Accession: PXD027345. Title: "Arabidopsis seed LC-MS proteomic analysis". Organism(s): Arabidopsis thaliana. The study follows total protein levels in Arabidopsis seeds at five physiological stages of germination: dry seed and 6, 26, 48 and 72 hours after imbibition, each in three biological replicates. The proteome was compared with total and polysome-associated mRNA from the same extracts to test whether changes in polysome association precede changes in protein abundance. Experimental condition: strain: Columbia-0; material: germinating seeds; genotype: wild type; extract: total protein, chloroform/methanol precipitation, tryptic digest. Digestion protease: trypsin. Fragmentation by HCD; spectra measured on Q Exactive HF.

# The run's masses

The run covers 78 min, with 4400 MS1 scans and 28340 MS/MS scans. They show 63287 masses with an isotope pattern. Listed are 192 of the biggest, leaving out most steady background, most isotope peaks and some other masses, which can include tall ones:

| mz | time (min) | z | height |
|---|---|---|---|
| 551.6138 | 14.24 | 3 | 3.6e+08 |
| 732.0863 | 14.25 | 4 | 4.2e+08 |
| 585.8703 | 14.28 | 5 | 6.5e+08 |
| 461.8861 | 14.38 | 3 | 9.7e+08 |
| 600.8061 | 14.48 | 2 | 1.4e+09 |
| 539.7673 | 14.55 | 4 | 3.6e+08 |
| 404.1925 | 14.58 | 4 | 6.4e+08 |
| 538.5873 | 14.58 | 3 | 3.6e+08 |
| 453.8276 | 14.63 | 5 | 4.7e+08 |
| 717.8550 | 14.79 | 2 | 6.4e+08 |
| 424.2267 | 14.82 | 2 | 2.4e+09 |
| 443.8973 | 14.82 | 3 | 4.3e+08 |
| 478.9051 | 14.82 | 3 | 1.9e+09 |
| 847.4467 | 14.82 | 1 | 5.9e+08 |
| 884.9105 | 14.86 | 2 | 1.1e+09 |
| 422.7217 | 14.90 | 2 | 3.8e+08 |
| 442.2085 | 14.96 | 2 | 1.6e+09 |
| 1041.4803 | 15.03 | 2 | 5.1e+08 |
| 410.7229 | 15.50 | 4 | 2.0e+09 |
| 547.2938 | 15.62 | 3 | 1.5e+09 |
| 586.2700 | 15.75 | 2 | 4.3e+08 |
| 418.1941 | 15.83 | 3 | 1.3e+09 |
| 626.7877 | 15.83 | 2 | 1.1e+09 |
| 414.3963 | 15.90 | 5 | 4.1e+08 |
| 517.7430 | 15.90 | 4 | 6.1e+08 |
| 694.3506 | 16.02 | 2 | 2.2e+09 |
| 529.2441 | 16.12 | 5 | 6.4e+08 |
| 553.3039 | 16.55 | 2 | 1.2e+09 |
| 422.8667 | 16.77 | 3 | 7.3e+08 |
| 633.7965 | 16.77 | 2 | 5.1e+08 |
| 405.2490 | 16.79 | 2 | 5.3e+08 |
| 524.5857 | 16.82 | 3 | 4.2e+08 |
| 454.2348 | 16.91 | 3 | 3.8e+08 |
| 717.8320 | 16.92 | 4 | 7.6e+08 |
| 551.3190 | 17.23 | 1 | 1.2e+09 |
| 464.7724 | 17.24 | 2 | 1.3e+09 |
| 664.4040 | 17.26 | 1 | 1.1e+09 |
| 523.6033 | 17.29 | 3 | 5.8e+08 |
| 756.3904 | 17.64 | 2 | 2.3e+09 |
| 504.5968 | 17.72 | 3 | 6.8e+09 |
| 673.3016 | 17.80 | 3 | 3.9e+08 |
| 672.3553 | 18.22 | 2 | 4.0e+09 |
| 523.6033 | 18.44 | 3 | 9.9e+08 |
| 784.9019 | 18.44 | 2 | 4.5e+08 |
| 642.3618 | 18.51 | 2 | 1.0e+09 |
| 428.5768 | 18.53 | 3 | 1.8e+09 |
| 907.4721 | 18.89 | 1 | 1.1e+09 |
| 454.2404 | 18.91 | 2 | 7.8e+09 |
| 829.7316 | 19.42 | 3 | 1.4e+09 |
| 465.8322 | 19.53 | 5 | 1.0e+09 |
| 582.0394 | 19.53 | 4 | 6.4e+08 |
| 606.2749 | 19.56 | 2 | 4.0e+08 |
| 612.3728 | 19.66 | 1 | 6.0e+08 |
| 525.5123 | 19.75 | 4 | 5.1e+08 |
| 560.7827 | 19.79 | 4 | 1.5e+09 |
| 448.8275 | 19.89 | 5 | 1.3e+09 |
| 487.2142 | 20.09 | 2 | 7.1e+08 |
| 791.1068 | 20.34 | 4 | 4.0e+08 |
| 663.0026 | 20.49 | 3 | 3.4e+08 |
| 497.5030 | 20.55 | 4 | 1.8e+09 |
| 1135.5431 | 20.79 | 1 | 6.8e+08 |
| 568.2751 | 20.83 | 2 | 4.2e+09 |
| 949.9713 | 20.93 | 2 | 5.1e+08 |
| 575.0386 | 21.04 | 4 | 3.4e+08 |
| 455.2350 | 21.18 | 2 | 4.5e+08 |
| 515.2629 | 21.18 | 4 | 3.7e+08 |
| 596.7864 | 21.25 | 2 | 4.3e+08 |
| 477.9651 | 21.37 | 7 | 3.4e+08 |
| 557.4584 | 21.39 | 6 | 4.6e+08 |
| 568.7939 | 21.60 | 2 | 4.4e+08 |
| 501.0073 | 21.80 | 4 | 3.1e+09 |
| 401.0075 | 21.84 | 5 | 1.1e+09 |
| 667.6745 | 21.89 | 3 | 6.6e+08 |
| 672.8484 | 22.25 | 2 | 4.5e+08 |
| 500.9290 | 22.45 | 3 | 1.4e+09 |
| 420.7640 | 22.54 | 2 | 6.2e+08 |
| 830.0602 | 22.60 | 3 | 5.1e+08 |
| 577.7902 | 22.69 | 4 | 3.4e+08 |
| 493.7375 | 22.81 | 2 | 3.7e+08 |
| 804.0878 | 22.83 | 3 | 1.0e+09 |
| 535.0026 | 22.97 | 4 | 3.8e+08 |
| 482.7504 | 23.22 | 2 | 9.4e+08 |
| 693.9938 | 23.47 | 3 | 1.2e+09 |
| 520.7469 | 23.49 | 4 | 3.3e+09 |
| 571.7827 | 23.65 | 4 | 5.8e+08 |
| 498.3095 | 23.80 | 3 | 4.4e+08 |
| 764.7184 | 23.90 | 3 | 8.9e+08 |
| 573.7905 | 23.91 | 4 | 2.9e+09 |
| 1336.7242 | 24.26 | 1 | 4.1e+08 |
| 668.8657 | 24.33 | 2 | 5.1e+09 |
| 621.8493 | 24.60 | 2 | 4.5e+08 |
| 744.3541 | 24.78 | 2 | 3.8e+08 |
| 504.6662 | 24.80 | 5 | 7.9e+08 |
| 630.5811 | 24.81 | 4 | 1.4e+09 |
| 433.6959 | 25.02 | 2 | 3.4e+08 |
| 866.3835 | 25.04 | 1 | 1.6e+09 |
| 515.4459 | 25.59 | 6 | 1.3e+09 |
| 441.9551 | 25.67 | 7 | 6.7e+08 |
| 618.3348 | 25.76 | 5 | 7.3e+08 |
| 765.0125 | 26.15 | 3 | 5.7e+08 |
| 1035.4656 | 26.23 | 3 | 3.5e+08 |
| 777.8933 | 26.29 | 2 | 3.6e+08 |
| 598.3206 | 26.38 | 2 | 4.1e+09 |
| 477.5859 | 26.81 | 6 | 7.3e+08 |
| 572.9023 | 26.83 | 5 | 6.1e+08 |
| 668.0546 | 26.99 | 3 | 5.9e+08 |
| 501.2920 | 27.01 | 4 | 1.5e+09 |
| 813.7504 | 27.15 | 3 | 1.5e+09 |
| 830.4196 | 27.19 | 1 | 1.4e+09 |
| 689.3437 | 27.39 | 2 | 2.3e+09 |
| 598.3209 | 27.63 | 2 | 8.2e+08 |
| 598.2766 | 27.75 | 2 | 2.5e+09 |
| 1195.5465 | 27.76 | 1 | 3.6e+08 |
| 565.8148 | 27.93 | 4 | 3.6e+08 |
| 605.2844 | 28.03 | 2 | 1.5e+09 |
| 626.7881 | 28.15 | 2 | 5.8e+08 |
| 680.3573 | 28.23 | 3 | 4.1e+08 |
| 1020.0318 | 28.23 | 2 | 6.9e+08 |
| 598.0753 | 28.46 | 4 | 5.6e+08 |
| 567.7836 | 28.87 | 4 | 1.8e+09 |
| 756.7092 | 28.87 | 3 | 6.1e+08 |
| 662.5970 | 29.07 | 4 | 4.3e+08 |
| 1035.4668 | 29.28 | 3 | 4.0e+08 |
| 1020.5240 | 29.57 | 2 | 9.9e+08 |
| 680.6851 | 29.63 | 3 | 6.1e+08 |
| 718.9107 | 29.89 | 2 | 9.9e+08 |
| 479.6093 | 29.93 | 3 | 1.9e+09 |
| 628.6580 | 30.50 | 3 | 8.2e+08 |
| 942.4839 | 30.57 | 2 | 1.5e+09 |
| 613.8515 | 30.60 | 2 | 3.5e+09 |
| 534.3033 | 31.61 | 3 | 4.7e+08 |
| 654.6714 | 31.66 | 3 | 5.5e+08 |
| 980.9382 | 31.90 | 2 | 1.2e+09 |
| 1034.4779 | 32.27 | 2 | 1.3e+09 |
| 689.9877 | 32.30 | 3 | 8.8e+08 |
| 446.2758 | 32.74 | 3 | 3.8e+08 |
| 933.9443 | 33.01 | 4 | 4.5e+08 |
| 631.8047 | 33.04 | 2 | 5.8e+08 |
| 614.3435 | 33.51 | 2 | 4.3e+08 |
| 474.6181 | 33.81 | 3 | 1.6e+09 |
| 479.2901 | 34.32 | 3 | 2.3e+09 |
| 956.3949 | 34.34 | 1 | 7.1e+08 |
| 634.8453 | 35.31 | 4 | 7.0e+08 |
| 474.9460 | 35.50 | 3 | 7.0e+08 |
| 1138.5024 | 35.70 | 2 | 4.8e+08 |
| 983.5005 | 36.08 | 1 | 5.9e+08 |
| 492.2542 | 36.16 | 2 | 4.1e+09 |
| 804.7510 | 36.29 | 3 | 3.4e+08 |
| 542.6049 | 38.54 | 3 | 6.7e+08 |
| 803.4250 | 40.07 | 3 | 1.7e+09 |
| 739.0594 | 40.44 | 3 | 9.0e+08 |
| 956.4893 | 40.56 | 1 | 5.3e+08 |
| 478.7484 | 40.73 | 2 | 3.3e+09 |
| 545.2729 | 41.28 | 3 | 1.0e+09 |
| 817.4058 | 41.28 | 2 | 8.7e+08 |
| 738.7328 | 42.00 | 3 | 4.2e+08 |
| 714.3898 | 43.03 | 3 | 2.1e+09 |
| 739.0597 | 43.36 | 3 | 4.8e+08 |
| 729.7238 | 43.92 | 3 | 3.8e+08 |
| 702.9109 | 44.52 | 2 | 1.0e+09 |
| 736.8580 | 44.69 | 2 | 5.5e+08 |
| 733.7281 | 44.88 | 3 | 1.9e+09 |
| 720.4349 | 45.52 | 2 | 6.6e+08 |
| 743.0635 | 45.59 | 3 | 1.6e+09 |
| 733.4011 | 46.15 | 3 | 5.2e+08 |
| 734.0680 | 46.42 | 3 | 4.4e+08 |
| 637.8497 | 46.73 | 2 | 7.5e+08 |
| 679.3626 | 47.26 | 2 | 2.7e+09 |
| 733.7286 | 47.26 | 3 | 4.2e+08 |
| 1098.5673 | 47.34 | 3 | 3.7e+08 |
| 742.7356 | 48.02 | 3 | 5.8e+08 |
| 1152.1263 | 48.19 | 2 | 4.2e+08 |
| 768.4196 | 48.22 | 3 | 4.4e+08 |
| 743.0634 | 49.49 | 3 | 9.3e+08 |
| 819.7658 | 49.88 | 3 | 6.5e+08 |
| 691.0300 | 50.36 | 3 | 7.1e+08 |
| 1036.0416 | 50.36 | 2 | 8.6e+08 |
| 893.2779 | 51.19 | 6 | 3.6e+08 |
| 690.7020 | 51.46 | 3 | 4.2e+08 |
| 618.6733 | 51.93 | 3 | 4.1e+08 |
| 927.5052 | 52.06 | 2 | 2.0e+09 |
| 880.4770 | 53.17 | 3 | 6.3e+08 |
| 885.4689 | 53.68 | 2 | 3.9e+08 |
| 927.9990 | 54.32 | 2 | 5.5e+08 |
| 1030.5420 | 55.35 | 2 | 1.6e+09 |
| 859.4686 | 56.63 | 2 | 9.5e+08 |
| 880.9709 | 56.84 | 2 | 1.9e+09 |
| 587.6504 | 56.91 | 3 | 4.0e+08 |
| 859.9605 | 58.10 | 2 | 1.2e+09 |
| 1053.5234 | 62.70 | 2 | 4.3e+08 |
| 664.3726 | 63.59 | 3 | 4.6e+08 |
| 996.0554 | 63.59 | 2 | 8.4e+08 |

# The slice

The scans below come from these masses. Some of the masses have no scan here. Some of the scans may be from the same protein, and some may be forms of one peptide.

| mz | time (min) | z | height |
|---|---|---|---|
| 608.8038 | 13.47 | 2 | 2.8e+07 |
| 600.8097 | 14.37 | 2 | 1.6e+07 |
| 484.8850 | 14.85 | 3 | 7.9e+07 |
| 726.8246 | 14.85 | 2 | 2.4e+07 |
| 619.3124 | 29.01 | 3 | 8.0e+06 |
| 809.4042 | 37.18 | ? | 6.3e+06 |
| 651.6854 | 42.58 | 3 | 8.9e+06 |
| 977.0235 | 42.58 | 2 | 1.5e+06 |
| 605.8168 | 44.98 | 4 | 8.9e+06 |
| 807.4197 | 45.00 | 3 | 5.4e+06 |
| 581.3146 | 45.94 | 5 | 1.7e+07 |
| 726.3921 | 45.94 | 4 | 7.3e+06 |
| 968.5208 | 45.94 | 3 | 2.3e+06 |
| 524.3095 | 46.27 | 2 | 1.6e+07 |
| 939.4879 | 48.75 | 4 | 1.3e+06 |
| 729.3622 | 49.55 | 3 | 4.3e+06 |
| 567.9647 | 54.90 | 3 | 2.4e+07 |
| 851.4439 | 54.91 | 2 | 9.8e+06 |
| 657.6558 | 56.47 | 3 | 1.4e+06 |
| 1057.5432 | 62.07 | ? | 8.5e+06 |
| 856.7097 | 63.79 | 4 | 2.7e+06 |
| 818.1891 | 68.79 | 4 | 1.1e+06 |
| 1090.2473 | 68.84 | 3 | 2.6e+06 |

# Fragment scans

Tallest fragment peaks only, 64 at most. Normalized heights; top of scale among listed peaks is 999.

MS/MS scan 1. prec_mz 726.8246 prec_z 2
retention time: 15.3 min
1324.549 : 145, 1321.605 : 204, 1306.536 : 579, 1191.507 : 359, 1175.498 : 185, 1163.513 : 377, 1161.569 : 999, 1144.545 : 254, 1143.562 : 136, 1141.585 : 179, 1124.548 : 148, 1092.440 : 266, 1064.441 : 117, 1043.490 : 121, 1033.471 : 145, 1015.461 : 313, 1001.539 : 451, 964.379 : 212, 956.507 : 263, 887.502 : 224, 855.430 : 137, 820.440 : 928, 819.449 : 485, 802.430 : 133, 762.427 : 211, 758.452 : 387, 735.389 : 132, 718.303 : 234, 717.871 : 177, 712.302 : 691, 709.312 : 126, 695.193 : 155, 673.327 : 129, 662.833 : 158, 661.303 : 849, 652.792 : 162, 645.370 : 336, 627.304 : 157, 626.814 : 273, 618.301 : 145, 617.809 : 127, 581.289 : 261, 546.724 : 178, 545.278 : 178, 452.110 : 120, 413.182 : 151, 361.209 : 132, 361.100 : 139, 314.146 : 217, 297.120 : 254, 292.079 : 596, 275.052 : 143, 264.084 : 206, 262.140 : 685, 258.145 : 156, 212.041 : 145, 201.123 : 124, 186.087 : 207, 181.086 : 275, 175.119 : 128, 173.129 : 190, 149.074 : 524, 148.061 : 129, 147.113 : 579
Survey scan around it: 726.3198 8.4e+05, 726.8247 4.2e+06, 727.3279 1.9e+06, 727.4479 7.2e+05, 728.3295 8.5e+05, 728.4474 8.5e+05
Peak identities: y1 = 147.113; y2 = 262.140; a2 = 264.084; b2 = 292.079; y3 = 361.209; b3 = 452.110; b8^2 = 546.724; y9^2 = 581.289; y5 = 645.370; y10-NH3^2 = 652.792; y10^2 = 661.303; b5 = 695.193; y6 = 758.452; y7 = 887.502; b7 = 964.379; y8 = 1001.539; a8 = 1064.441; b8 = 1092.440; y9-H2O = 1143.562; y9-NH3 = 1144.545; y9 = 1161.569; a9 = 1163.513; b9 = 1191.507; b10 = 1306.536; y10 = 1321.605
Peptide candidates: {"MC(cam)C(cam)NELRQVDK": "99%"}
Source protein: 2S seed storage protein 5 (SESA5, Q9FH31)

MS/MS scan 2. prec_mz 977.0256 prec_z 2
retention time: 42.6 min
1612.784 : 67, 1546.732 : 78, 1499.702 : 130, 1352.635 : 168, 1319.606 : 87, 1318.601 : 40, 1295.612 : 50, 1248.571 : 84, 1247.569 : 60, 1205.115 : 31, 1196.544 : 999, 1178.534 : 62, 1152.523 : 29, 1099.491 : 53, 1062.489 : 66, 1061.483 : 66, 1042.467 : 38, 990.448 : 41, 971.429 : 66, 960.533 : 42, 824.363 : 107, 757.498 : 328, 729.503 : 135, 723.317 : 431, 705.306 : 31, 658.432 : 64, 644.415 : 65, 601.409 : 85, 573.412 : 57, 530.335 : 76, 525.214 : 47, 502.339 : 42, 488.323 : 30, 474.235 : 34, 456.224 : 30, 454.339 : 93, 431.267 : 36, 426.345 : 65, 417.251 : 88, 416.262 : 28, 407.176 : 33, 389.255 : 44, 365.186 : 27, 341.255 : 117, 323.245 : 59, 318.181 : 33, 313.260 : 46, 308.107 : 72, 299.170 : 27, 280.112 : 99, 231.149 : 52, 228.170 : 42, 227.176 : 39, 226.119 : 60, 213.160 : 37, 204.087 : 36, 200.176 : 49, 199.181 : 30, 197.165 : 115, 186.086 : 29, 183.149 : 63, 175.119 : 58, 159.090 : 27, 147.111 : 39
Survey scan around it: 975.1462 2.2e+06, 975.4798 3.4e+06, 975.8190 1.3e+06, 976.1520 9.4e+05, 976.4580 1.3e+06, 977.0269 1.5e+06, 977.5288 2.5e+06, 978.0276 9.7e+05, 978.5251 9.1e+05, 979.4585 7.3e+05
Peak identities: y1 = 147.111; int IL-CO = 199.181; a2 = 200.176; int VI = 213.160; int PGA = 226.119; int IL = 227.176; b2 = 228.170; a3 = 313.260; int LFG = 318.181; b3-H2O = 323.245; b3 = 341.255; y3 = 365.186; int LFGV = 417.251; a4 = 426.345; int ILFG = 431.267; b4 = 454.339; int PGAFT = 474.235; y4 = 525.214; a5 = 573.412; b5 = 601.409; b6 = 658.432; y6-H2O = 705.306; y6 = 723.317; a7 = 729.503; b7 = 757.498; y7 = 824.363; y8 = 971.429; y9 = 1042.467; y10 = 1099.491; y11-H2O = 1178.534; y11 = 1196.544; y12 = 1295.612; y13 = 1352.635; y14 = 1499.702; y15 = 1612.784
Peptide candidates: {"KVILFGVPGAFTPTC(cam)SMK": "99%"}
Source protein: Peroxiredoxin-2B (PRXIIB, Q9XEX2)

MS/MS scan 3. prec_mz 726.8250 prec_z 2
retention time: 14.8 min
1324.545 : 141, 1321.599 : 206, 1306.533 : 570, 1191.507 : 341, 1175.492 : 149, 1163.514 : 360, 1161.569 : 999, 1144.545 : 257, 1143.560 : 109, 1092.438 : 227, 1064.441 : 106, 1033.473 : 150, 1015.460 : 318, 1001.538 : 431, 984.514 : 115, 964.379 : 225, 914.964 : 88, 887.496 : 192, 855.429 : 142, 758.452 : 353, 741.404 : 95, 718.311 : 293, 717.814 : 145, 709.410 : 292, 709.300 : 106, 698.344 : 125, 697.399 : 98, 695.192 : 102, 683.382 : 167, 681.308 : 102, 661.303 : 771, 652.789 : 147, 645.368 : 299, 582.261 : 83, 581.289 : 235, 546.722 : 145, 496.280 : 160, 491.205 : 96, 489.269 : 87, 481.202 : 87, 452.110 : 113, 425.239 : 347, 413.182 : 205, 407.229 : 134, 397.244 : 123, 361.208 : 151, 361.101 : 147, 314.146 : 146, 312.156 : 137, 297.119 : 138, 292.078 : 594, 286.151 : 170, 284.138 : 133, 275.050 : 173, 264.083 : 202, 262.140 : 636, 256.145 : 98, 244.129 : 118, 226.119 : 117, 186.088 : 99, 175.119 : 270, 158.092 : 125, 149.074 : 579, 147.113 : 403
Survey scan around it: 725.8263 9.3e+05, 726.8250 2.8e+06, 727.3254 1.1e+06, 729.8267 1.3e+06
The same precursor as scan 1. Shared peaks include that scan's y5, y6, y7, y8, y9, y9^2, y10 and y10^2.
Peak identities: y1 = 147.113; y2-H2O = 244.129; y2 = 262.140; a2 = 264.083; b2 = 292.078; y3 = 361.208; b3 = 452.110; y4 = 489.269; b8^2 = 546.722; y9^2 = 581.289; y5 = 645.368; y10-NH3^2 = 652.789; y10^2 = 661.303; b5 = 695.192; p-H2O^2 = 717.814; p-NH3^2 = 718.311; y6 = 758.452; y7 = 887.496; b7 = 964.379; y8-NH3 = 984.514; y8 = 1001.538; a8 = 1064.441; b8 = 1092.438; y9-H2O = 1143.560; y9-NH3 = 1144.545; y9 = 1161.569; a9 = 1163.514; b9 = 1191.507; b10 = 1306.533; y10 = 1321.599
Peptide candidates: {"MC(cam)C(cam)NELRQVDK": "99%"}
Source protein: 2S seed storage protein 5 (SESA5, Q9FH31)

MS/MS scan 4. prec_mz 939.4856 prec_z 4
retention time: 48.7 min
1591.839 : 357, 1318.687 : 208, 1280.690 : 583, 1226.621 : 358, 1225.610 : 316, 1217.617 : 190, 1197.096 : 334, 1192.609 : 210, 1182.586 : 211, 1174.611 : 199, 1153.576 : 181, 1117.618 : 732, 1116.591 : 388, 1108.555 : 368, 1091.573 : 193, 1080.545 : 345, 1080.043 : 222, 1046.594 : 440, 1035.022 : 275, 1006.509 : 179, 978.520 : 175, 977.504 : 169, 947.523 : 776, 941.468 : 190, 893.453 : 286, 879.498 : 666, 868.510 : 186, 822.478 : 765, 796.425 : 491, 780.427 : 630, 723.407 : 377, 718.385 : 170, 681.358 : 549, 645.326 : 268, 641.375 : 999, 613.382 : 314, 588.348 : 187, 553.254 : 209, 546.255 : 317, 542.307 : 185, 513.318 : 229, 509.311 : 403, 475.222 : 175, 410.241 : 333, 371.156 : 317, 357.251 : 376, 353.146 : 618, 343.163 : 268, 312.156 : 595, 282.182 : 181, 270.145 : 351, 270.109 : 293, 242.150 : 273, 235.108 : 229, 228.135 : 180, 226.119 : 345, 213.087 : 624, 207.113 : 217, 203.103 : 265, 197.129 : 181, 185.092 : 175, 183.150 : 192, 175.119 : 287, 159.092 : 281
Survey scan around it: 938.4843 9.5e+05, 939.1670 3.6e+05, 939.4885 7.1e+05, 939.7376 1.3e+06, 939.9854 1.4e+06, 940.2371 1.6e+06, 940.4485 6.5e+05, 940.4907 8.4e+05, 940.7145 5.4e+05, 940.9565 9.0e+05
Peak identities: b2 = 226.119; int AVG = 228.135; int PDG = 270.109; int PIA = 282.182; int VPD = 312.156; int AVGD = 343.163; int PDGT = 371.156; b4 = 410.241; b5 = 509.311; b7 = 681.358; b8 = 780.427; b9 = 879.498; y19^2 = 1006.509; y20^2 = 1080.043; y20^2+i = 1080.545; b11 = 1091.573; y21^2 = 1153.576; y22^2 = 1197.096; y13-NH3 = 1280.690
Peptide candidates: {"(cam)-APIAVGDVVPDGTISFFDENDQLQTASVHSLAAGKK": "30%"}
Source protein: Peroxiredoxin-2B (PRXIIB, Q9XEX2), if the peptide is right

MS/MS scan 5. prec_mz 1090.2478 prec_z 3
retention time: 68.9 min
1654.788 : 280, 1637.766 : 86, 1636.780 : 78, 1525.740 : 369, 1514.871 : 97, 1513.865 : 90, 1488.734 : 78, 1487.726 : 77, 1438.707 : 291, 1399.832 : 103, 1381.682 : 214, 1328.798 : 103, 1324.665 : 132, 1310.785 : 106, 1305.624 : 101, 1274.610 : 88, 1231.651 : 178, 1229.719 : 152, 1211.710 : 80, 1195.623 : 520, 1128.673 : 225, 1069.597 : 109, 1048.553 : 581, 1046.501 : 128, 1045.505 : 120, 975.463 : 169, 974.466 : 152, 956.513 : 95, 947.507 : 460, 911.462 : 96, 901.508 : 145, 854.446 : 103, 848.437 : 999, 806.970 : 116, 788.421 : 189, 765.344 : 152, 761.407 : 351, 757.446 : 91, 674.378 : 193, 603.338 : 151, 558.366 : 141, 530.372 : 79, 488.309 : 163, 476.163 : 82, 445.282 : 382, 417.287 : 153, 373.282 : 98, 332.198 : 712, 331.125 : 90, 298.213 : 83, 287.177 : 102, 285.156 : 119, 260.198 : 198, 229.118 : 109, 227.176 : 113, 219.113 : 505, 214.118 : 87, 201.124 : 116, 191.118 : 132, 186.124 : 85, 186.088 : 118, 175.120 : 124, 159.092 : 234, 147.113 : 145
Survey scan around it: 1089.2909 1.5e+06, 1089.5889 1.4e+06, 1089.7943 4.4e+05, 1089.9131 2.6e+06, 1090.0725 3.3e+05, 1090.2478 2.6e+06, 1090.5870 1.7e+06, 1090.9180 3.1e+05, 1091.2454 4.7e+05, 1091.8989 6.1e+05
Peak identities: y1 = 147.113; int AN = 186.088; int NV-CO = 186.124; a2 = 191.118; int VT = 201.124; int NV = 214.118; b2 = 219.113; int LL = 227.176; int LD = 229.118; y2 = 260.198; int VAN = 285.156; int ALL = 298.213; int ESGG = 331.125; b3 = 332.198; y3 = 373.282; a4 = 417.287; b4 = 445.282; y4 = 488.309; a5 = 530.372; b5 = 558.366; y5 = 603.338; y6 = 674.378; y7 = 761.407; b7 = 788.421; b15^2 = 806.970; y8 = 848.437; b8 = 901.508; y9 = 947.507; y10 = 1048.553; b10 = 1128.673; y11 = 1195.623; b11-H2O = 1211.710; b11 = 1229.719; b12-H2O = 1310.785; y12 = 1324.665; y13 = 1381.682; b13 = 1399.832; y14 = 1438.707; b14 = 1513.865; b14+i = 1514.871; y15 = 1525.740; y16-H2O = 1636.780; y16-NH3 = 1637.766; y16 = 1654.788
Peptide candidates: {"FALLLDDLKVTVANVESGGEFTVSSADDILK via the M+2 peak": "99%"}
Source protein: Peroxiredoxin-2B (PRXIIB, Q9XEX2)

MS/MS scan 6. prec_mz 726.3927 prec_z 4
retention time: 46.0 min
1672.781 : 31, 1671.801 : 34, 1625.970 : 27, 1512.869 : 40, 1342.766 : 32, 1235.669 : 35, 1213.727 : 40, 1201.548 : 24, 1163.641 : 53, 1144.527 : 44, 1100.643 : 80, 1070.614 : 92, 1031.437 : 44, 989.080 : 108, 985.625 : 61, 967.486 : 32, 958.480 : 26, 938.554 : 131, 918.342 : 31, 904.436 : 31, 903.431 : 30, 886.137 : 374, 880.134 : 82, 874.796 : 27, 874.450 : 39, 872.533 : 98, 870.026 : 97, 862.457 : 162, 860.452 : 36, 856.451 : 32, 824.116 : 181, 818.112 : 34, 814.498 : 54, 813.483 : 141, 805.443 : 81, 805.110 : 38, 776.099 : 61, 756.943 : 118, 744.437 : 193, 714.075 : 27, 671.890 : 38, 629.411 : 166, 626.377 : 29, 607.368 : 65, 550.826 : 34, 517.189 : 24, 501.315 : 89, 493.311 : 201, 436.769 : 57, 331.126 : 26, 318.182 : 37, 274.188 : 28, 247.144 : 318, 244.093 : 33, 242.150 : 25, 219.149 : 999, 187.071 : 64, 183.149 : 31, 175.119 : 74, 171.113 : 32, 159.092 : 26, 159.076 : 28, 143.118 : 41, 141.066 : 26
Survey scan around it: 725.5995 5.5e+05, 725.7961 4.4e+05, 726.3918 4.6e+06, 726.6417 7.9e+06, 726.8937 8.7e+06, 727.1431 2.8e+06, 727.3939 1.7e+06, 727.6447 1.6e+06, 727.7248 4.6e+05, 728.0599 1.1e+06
Peak identities: int VA-CO = 143.118; int AD-CO = 159.076; int VA = 171.113; y1 = 175.119; int AD = 187.071; a2 = 219.149; int ADG = 244.093; b2 = 247.144; y2 = 274.188; b3 = 318.182; int ADGS = 331.126; y8^2 = 436.769; y9^2 = 493.311; y5 = 501.315; y10^2 = 550.826; y11^2 = 607.368; y6 = 629.411; y12^2 = 671.890; y19^3 = 714.075; y7 = 744.437; y14^2 = 756.943; y21^3 = 776.099; y22^3 = 805.110; y22^3+i = 805.443; y15^2 = 813.483; y23^3 = 824.116; y24^3 = 862.457; y16^2 = 870.026; y8 = 872.533; y25^3 = 886.137; y17^2 = 938.554; y9 = 985.625; y18^2 = 989.080; y19^2 = 1070.614; y10 = 1100.643; y21^2 = 1163.641; y11 = 1213.727; y23^2 = 1235.669; y12 = 1342.766; y14 = 1512.869; y15 = 1625.970; b16-H2O = 1671.801
Peptide candidates: {"FVADGSGEYTHLLGLELDLKDKGLGVR": "99%"}
Source protein: Peroxiredoxin-2B (PRXIIB, Q9XEX2)

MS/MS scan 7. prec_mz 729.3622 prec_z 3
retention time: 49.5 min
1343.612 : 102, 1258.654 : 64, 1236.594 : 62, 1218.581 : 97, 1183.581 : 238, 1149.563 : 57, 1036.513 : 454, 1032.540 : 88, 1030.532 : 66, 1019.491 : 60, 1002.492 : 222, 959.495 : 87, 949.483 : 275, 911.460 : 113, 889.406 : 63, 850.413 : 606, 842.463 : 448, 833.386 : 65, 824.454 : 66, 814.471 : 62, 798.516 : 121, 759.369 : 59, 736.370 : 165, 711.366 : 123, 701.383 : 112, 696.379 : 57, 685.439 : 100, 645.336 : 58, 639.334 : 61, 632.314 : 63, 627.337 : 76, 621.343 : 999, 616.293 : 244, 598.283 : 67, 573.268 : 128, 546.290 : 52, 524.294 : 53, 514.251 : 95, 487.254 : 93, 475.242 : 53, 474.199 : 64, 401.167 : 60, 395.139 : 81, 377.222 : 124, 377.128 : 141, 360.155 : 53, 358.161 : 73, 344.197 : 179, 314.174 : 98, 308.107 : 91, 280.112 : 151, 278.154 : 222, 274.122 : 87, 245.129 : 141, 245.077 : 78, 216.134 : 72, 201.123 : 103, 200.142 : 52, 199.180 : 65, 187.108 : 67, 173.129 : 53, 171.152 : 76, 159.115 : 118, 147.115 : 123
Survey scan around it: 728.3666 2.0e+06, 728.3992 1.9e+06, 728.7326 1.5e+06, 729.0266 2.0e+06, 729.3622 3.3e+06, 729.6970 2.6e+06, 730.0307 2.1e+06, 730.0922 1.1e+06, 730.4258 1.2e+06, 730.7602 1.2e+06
Peak identities: y1 = 147.115; int SV = 187.108; b2 = 216.134; int DE = 245.077; int PF = 245.129; int IC(cam) = 274.122; y2 = 278.154; int C(cam)F-CO = 280.112; int C(cam)F = 308.107; int PFV = 344.197; int DEI = 358.161; int DPF = 360.155; int C(cam)FS-H2O = 377.128; y3 = 377.222; int C(cam)FS = 395.139; int GVDE = 401.167; int NDPF = 474.199; y8^2 = 475.242; b5 = 487.254; y4 = 524.294; b6-H2O = 598.283; b6 = 616.293; y5 = 621.343; b7-H2O = 711.366; y6 = 736.370; a8 = 814.471; b8-H2O = 824.454; y7-NH3 = 833.386; b8 = 842.463; y7 = 850.413; y8 = 949.483; b9 = 1002.492; y9-NH3 = 1019.491; y9 = 1036.513; b10 = 1149.563; y10 = 1183.581; b11-H2O = 1218.581; b11 = 1236.594; y11 = 1343.612
Peptide candidates: {"SKGVDEIIC(cam)FSVNDPFVMK via the M+1 peak": "99%"}
Source protein: Peroxiredoxin-2B (PRXIIB, Q9XEX2)

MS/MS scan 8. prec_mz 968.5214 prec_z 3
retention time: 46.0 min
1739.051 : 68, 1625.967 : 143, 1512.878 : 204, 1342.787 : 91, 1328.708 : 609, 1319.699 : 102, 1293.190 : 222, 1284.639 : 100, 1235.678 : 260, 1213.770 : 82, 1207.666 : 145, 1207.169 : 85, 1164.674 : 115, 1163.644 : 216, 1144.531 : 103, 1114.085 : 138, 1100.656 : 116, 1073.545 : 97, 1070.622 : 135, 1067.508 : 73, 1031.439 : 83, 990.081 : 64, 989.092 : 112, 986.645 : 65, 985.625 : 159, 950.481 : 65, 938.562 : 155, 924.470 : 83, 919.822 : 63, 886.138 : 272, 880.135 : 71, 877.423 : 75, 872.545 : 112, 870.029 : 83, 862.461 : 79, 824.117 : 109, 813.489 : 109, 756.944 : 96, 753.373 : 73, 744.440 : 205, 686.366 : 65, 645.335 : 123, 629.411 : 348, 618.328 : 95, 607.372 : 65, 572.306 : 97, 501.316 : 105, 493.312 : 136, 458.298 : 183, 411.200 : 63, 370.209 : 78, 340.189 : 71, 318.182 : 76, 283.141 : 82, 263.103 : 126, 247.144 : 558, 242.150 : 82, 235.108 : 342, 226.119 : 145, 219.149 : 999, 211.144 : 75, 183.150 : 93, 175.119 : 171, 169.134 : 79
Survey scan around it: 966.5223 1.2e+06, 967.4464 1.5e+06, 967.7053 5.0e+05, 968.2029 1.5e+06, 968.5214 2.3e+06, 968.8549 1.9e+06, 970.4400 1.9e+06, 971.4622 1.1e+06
Peak identities: y1 = 175.119; a2 = 219.149; b2 = 247.144; b3 = 318.182; y9^2 = 493.312; y5 = 501.316; y11^2 = 607.372; y6 = 629.411; y7 = 744.440; y14^2 = 756.944; y15^2 = 813.489; y24^3 = 862.461; y16^2 = 870.029; y8 = 872.545; y25^3 = 886.138; y17^2 = 938.562; b18-H2O^2 = 950.481; y9 = 985.625; y18^2 = 989.092; y19^2 = 1070.622; y10 = 1100.656; y21^2 = 1163.644; y22^2 = 1207.169; y22^2+i = 1207.666; y23^2 = 1235.678; y24^2 = 1293.190; y25-H2O^2 = 1319.699; y25^2 = 1328.708; y12 = 1342.787; y14 = 1512.878; y15 = 1625.967; y16 = 1739.051
Peptide candidates: {"FVADGSGEYTHLLGLELDLKDKGLGVR via the M+1 peak": "99%"}
Source protein: Peroxiredoxin-2B (PRXIIB, Q9XEX2)

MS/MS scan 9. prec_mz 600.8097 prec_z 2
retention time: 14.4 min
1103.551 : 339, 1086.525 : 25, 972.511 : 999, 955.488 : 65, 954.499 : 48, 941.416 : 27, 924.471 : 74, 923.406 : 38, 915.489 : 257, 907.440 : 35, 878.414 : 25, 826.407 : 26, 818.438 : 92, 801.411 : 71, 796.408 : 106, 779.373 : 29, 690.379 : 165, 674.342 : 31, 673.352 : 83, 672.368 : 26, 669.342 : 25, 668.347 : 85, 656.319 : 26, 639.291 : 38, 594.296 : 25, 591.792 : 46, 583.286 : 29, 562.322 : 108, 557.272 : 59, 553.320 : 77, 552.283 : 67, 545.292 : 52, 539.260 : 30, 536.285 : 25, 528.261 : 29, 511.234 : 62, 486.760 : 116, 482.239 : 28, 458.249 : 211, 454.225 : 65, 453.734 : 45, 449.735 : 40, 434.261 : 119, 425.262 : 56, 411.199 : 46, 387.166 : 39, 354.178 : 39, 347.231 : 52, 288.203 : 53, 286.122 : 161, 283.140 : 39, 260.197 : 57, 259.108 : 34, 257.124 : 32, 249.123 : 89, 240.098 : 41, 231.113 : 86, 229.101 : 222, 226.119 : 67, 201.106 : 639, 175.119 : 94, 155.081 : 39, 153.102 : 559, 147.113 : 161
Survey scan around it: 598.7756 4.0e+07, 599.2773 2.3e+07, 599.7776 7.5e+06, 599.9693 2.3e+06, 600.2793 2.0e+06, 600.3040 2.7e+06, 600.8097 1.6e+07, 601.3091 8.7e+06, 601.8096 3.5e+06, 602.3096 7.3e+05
Peak identities: y1 = 147.113; int GP = 155.081; a2 = 201.106; int PQ = 226.119; b2 = 229.101; int QQ = 257.124; y2 = 260.197; int GPQ = 283.140; b3 = 286.122; y3 = 347.231; int PQQ = 354.178; int GPQQ = 411.199; y4 = 434.261; y8-NH3^2 = 449.735; y8^2 = 458.249; int PQQQ = 482.239; y9^2 = 486.760; b5 = 511.234; y5-NH3 = 545.292; y10^2 = 552.283; y5 = 562.322; b6 = 639.291; y6-H2O = 672.368; y6-NH3 = 673.352; y6 = 690.379; y7-NH3 = 801.411; y7 = 818.438; y8 = 915.489; b9-H2O = 923.406; b9 = 941.416; y9-H2O = 954.499; y9-NH3 = 955.488; y9 = 972.511; y10-NH3 = 1086.525; y10 = 1103.551
Peptide candidates: {"PMGPQQQSSLK": "99%"}
Source protein: 2S seed storage protein 5 (SESA5, Q9FH31)

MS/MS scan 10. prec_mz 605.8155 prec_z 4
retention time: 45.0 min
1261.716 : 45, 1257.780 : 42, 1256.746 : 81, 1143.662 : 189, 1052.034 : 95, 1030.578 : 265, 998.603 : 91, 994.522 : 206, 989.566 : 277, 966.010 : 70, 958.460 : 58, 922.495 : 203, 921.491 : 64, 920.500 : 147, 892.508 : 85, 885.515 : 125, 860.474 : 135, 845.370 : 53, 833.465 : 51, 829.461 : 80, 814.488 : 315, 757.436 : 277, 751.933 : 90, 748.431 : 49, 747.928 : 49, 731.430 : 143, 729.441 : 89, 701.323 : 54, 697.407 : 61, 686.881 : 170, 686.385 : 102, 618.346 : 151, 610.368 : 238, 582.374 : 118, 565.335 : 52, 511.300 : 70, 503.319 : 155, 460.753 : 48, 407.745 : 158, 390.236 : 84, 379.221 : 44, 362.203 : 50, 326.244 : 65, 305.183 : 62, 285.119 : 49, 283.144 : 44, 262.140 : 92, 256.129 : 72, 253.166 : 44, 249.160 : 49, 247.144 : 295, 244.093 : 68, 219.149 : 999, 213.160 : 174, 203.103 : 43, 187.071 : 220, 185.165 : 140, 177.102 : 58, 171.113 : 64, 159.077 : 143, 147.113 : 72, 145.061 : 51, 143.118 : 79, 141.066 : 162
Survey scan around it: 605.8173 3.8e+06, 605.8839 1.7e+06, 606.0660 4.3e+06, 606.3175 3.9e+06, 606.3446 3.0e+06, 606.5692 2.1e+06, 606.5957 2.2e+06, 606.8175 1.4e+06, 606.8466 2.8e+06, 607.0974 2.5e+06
Relative to scan 6, the neutral mass is about 482.31 Da lighter. The peaks in common include scan 6's b2. Moved by the same mass: that scan's y9 to 503.319 (y4 here), y10 to 618.346 (y5 here), y11 to 731.430 (y6 here), y12 to 860.474 (y7 here), y14 to 1030.578 (y9 here).
Peak identities: int VA-CO = 143.118; int GS = 145.061; y1 = 147.113; int AD-CO = 159.077; int VA = 171.113; int AD = 187.071; a2 = 219.149; int ADG = 244.093; b2 = 247.144; y2 = 262.140; y3 = 390.236; y4 = 503.319; y5 = 618.346; y12^2 = 697.407; y6 = 731.430; y13^2 = 747.928; y13^2+i = 748.431; y14^2 = 829.461; y7 = 860.474; y16^2 = 922.495; y17^2 = 966.010; y18^2 = 994.522; y9 = 1030.578; y19^2 = 1052.034; y10 = 1143.662; y11 = 1256.746
Peptide candidates: {"FVADGSGEYTHLLGLELDLKDK": "99%"}
Source protein: Peroxiredoxin-2B (PRXIIB, Q9XEX2) (or a close relative)

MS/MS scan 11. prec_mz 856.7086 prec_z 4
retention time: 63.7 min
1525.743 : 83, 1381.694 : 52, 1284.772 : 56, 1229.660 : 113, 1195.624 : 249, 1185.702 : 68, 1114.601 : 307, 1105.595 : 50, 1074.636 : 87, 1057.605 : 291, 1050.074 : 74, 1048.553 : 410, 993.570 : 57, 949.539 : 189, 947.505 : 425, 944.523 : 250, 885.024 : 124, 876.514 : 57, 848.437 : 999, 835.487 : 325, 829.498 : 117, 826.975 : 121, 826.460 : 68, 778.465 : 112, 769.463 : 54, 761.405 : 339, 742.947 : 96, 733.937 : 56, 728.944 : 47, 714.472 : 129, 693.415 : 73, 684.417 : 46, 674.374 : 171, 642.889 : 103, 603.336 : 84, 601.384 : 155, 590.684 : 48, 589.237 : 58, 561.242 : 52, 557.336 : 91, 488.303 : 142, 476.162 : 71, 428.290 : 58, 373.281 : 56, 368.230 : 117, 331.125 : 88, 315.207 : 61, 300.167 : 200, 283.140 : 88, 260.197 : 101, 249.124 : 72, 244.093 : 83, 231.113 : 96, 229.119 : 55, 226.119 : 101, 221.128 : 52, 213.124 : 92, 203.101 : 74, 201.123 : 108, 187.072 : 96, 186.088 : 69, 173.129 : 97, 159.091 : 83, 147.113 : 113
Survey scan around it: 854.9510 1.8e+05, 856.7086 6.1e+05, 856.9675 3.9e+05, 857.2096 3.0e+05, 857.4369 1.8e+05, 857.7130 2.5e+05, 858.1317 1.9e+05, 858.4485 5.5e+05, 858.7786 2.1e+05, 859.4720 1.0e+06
Peak identities: y1 = 147.113; int VT-CO = 173.129; int AN = 186.088; int GE = 187.072; int VT = 201.123; int FT-CO = 221.128; int LD = 229.119; int FT-H2O = 231.113; int GGE = 244.093; int FT = 249.124; y2 = 260.197; int ESGG = 331.125; y3 = 373.281; int KVTV = 428.290; b4 = 488.303; b5 = 601.384; y5 = 603.336; b11^2 = 642.889; y6 = 674.374; b12^2 = 693.415; b6 = 714.472; b13-H2O^2 = 733.937; b13^2 = 742.947; y7 = 761.405; b14-H2O^2 = 769.463; b14^2 = 778.465; b15-NH3^2 = 826.975; b7 = 829.498; b15^2 = 835.487; y8 = 848.437; b16-NH3^2 = 876.514; b16^2 = 885.024; b8 = 944.523; y9 = 947.505; b17^2 = 949.539; y10 = 1048.553; b20^2 = 1050.074; b9 = 1057.605; b21-H2O^2 = 1105.595; b21^2 = 1114.601; b10 = 1185.702; y11 = 1195.624; b23-H2O^2 = 1229.660; b11 = 1284.772; y13 = 1381.694; y15 = 1525.743
Peptide candidates: {"RFALLLDDLKVTVANVESGGEFTVSSADDILK via the M+1 peak": "99%"}
Source protein: Peroxiredoxin-2B (PRXIIB, Q9XEX2)

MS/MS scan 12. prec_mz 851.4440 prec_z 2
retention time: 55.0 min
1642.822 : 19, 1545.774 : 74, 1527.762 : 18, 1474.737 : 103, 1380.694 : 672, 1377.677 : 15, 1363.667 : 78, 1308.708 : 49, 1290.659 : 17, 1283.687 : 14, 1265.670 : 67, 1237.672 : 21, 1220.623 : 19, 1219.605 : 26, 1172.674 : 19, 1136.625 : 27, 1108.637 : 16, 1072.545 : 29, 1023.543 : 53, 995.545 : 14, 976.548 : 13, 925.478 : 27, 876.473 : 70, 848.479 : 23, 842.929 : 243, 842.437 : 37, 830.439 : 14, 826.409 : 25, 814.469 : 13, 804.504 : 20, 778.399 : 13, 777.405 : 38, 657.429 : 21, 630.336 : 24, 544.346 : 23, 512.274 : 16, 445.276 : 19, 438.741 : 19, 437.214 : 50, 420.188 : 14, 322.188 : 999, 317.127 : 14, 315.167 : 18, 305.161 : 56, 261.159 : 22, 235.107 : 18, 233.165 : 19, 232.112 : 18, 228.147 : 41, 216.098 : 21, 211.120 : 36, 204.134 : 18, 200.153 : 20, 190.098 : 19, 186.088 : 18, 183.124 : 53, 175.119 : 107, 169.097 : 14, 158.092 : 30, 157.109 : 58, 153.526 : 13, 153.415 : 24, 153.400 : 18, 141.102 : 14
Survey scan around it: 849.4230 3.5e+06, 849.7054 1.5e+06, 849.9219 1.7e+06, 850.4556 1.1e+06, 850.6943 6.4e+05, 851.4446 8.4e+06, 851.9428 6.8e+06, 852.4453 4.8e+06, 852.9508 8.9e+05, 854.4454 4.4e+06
Peak identities: int AP-CO = 141.102; y1-H2O = 157.109; y1-NH3 = 158.092; int AP = 169.097; y1 = 175.119; a2 = 200.153; b2-NH3 = 211.120; b2 = 228.147; int FL-CO = 233.165; int FL = 261.159; y2-NH3 = 305.161; y2 = 322.188; y3-NH3 = 420.188; y3 = 437.214; b8^2 = 438.741; b9^2 = 512.274; b6 = 630.336; b7 = 777.405; y6 = 826.409; p-H2O^2 = 842.437; p-NH3^2 = 842.929; a8 = 848.479; b8 = 876.473; y7 = 925.478; a9 = 995.545; b9 = 1023.543; y8 = 1072.545; a10 = 1108.637; b10 = 1136.625; y9 = 1219.605; a11 = 1237.672; b11 = 1265.670; y10 = 1290.659; b12-NH3 = 1363.667; y11 = 1377.677; b12 = 1380.694; y12 = 1474.737; b13 = 1527.762; y13 = 1545.774
Peptide candidates: {"RAPSAFFVFLEDFR": "99%"}
Source protein: High mobility group B protein 1 (HMGB1, O49595)

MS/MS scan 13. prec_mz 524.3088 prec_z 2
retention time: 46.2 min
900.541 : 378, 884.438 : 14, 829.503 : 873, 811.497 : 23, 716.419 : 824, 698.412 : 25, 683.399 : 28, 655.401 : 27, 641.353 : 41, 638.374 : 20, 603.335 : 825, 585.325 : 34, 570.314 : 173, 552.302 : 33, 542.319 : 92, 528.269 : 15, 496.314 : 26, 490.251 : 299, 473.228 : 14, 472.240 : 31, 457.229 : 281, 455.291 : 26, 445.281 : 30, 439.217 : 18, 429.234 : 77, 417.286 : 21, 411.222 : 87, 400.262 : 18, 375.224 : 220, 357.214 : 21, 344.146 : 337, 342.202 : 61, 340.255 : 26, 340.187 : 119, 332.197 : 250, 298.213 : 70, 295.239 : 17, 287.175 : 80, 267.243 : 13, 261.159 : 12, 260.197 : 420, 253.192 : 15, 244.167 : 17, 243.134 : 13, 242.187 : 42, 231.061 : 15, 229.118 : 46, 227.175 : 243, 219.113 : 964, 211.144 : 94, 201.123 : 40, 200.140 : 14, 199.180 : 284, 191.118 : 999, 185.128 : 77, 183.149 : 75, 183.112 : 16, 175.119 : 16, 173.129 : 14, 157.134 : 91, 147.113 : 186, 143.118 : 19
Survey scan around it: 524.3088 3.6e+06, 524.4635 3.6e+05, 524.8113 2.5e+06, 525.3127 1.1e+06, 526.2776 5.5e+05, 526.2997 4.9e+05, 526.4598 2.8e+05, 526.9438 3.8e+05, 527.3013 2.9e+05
Peak identities: y1 = 147.113; int AL-CO = 157.134; int AL = 185.128; a2 = 191.118; int LL-CO = 199.180; int LD-CO = 201.123; b2 = 219.113; int LL = 227.175; int LD = 229.118; int DD = 231.061; y2-H2O = 242.187; y2 = 260.197; int ALL = 298.213; b3 = 332.197; int LLD = 342.202; int LDD = 344.146; y3-H2O = 357.214; y3 = 375.224; a4 = 417.286; b4 = 445.281; int LLDD = 457.229; y4-H2O = 472.240; y4-NH3 = 473.228; y4 = 490.251; y5-H2O = 585.325; y5 = 603.335; y6-H2O = 698.412; y6 = 716.419; y7-H2O = 811.497; y7 = 829.503; y8 = 900.541
Peptide candidates: {"FALLLDDLK": "99%"}
Source protein: Peroxiredoxin-2B (PRXIIB, Q9XEX2)

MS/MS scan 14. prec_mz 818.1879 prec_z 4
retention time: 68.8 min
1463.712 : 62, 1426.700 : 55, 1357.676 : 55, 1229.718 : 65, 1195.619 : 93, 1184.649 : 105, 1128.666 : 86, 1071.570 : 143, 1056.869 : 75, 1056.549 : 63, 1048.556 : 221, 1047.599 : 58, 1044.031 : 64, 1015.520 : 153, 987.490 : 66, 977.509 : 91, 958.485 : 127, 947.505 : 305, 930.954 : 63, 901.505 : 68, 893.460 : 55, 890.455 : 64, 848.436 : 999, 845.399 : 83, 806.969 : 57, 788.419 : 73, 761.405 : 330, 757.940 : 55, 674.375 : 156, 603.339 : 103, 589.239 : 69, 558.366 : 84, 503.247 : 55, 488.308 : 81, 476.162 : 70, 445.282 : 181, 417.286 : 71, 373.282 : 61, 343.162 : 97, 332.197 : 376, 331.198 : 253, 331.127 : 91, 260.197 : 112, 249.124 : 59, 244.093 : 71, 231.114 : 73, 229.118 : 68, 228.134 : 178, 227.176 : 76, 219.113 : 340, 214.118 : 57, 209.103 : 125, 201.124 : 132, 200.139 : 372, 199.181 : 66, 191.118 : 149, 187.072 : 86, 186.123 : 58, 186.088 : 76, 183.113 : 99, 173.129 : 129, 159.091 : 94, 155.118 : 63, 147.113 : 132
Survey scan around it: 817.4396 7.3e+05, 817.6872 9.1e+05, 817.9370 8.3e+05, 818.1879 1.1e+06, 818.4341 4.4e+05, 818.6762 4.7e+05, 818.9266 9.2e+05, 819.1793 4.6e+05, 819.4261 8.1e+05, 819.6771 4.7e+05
Peak identities: y1 = 147.113; int VT-CO = 173.129; int VT-H2O = 183.113; int AN = 186.088; int NV-CO = 186.123; int GE = 187.072; a2 = 191.118; int LL-CO = 199.181; int VT = 201.124; int NV = 214.118; b2 = 219.113; int LL = 227.176; int LD = 229.118; int FT-H2O = 231.114; int GGE = 244.093; int FT = 249.124; y2 = 260.197; int ESGG = 331.127; b3 = 332.197; int NVE = 343.162; y3 = 373.282; a4 = 417.286; b4 = 445.282; y4 = 488.308; b5 = 558.366; y5 = 603.339; y6 = 674.375; y7 = 761.405; b7 = 788.419; b15^2 = 806.969; y8 = 848.436; b8 = 901.505; y9 = 947.505; y10 = 1048.556; b10 = 1128.666; y11 = 1195.619; b11 = 1229.718
Peptide candidates: {"FALLLDDLKVTVANVESGGEFTVSSADDILK via the M+3 peak": "98%"}
Source protein: Peroxiredoxin-2B (PRXIIB, Q9XEX2)

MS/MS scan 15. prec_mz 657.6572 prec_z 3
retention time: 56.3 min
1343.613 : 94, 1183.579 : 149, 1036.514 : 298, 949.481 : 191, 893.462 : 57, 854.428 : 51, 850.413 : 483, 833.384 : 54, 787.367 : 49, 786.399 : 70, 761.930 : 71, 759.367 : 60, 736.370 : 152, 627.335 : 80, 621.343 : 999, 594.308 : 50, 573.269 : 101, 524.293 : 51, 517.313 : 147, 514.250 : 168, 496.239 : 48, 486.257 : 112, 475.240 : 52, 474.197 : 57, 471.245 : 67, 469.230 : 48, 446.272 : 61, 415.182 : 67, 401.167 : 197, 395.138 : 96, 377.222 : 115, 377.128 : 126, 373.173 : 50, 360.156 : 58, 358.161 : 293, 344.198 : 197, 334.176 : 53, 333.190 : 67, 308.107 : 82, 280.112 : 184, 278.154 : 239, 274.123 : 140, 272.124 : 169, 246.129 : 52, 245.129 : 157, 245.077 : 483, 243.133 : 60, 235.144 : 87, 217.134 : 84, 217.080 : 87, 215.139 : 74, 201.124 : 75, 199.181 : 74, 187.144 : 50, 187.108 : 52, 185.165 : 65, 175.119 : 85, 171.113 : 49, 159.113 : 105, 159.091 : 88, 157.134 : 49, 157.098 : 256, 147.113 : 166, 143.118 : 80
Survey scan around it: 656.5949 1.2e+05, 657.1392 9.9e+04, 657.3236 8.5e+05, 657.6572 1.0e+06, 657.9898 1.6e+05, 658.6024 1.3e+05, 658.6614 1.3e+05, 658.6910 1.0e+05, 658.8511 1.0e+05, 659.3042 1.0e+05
Peak identities: y1 = 147.113; b2 = 157.098; int SV-CO = 159.113; int SV = 187.108; int EI-CO = 215.139; int DE-CO = 217.080; int PF-CO = 217.134; int EI = 243.133; int DE = 245.077; int PF = 245.129; int IC(cam)-CO = 246.129; b3 = 272.124; int IC(cam) = 274.123; y2 = 278.154; int C(cam)F-CO = 280.112; int C(cam)F = 308.107; int FSV = 334.176; int PFV = 344.198; int DEI = 358.161; int DPF = 360.156; a4 = 373.173; int C(cam)FS-H2O = 377.128; y3 = 377.222; int C(cam)FS = 395.138; b4 = 401.167; int DEII = 471.245; int NDPF = 474.197; y8^2 = 475.240; a5 = 486.257; b5-H2O = 496.239; b5 = 514.250; y4 = 524.293; y5 = 621.343; b6 = 627.335; y6 = 736.370; a7 = 759.367; b7 = 787.367; y7-NH3 = 833.384; y7 = 850.413; y8 = 949.481; y9 = 1036.514; y10 = 1183.579; y11 = 1343.613
Peptide candidates: {"GVDEIIC(cam)FSVNDPFVMK via the M+1 peak": "99%"}
Source protein: Peroxiredoxin-2B (PRXIIB, Q9XEX2)

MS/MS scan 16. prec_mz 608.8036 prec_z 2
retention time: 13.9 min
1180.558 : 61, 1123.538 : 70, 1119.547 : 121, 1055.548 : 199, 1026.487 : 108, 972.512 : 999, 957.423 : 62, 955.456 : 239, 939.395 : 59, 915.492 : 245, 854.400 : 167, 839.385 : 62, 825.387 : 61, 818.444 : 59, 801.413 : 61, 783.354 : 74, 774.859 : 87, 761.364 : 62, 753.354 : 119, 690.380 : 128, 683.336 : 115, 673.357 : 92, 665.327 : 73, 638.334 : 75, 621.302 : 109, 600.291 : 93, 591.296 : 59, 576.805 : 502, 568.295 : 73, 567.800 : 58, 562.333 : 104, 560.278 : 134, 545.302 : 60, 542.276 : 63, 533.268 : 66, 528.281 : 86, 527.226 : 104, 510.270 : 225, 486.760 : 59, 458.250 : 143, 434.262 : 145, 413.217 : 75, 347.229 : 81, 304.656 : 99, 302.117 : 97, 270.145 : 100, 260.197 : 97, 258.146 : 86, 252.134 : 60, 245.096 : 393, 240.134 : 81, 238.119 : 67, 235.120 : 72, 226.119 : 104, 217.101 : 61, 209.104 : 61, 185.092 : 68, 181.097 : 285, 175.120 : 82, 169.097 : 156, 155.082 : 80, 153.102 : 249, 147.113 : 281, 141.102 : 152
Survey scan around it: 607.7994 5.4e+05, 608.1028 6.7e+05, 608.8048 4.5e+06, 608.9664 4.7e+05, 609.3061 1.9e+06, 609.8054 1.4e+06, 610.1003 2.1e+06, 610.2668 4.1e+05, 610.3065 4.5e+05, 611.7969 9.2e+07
Compared with scan 9, the neutral mass is about 15.99 Da heavier. Recurring here: scan 9's y3, y4, y6, y7, y8, y8^2, y9 and y9^2. Moved by the same mass, divided by the ion's charge: scan 9's b2 to 245.096, b3 to 302.117, b5 to 527.226, y10 to 1119.547, y10^2 to 560.278.
Peak identities: y1 = 147.113; int GP = 155.082; b2-CH4SO = 181.097; a2 = 217.101; int PQ = 226.119; b3-CH4SO = 238.119; b2 = 245.096; y2 = 260.197; b3 = 302.117; y3 = 347.229; y4 = 434.262; y8^2 = 458.250; y9^2 = 486.760; b5 = 527.226; y10-CH4SO^2 = 528.281; y10^2 = 560.278; p-CH4SO^2 = 576.805; p-NH3^2 = 600.291; y6-NH3 = 673.357; y6 = 690.380; b7 = 783.354; y7-NH3 = 801.413; y7 = 818.444; y8 = 915.492; b9-H2O = 939.395; y9 = 972.512; y10-CH4SO = 1055.548; y10 = 1119.547
Peptide candidates: {"PM(ox)GPQQQSSLK": "99%"}
Source protein: 2S seed storage protein 5 (SESA5, Q9FH31)

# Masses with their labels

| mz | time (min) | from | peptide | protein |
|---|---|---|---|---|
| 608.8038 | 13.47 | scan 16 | PM(ox)GPQQQSSLK | SESA5 |
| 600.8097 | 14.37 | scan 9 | PMGPQQQSSLK | SESA5 |
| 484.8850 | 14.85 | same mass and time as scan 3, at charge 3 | MC(cam)C(cam)NELRQVDK | SESA5 |
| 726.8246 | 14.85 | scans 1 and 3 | MC(cam)C(cam)NELRQVDK | SESA5 |
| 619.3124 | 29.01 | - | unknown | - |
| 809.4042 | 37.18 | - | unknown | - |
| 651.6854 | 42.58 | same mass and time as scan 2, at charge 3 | KVILFGVPGAFTPTC(cam)SMK | PRXIIB |
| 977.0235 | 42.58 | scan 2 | KVILFGVPGAFTPTC(cam)SMK | PRXIIB |
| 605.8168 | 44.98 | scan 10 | FVADGSGEYTHLLGLELDLKDK | PRXIIB (or a close relative) |
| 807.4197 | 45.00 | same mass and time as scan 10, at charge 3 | FVADGSGEYTHLLGLELDLKDK | PRXIIB (or a close relative) |
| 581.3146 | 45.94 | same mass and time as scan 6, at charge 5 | FVADGSGEYTHLLGLELDLKDKGLGVR | PRXIIB |
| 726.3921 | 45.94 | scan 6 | FVADGSGEYTHLLGLELDLKDKGLGVR | PRXIIB |
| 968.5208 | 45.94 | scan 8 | FVADGSGEYTHLLGLELDLKDKGLGVR via the M+1 peak | PRXIIB |
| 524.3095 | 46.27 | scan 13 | FALLLDDLK | PRXIIB |
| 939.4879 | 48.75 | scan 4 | (cam)-APIAVGDVVPDGTISFFDENDQLQTASVHSLAAGKK (only a guess) | PRXIIB, if the peptide is right |
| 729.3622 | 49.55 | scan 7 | SKGVDEIIC(cam)FSVNDPFVMK via the M+1 peak | PRXIIB |
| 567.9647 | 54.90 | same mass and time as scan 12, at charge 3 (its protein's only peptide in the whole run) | RAPSAFFVFLEDFR | HMGB1 (rests on one peptide) |
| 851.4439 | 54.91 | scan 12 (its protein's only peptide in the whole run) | RAPSAFFVFLEDFR | HMGB1 (rests on one peptide) |
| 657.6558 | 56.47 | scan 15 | GVDEIIC(cam)FSVNDPFVMK via the M+1 peak | PRXIIB |
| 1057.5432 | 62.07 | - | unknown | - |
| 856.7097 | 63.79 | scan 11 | RFALLLDDLKVTVANVESGGEFTVSSADDILK via the M+1 peak | PRXIIB |
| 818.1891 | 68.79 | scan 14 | FALLLDDLKVTVANVESGGEFTVSSADDILK via the M+3 peak | PRXIIB |
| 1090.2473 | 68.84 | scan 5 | FALLLDDLKVTVANVESGGEFTVSSADDILK via the M+2 peak | PRXIIB |

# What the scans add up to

- Scans 1, 3, 9 and 16: 2 peptides of 2S seed storage protein 5 (SESA5, Q9FH31). These scans cover residues 90-111 of its 165 residues.
- Scans 2, 5, 6, 7, 8, 10, 11, 13, 14 and 15: 8 peptides of Peroxiredoxin-2B (PRXIIB, Q9XEX2). These scans cover residues 37-54, 68-86, 100-126 and 129-160 of its 162 residues. 1 of the peptides could also come from a close relative. Scan 4 may belong here too.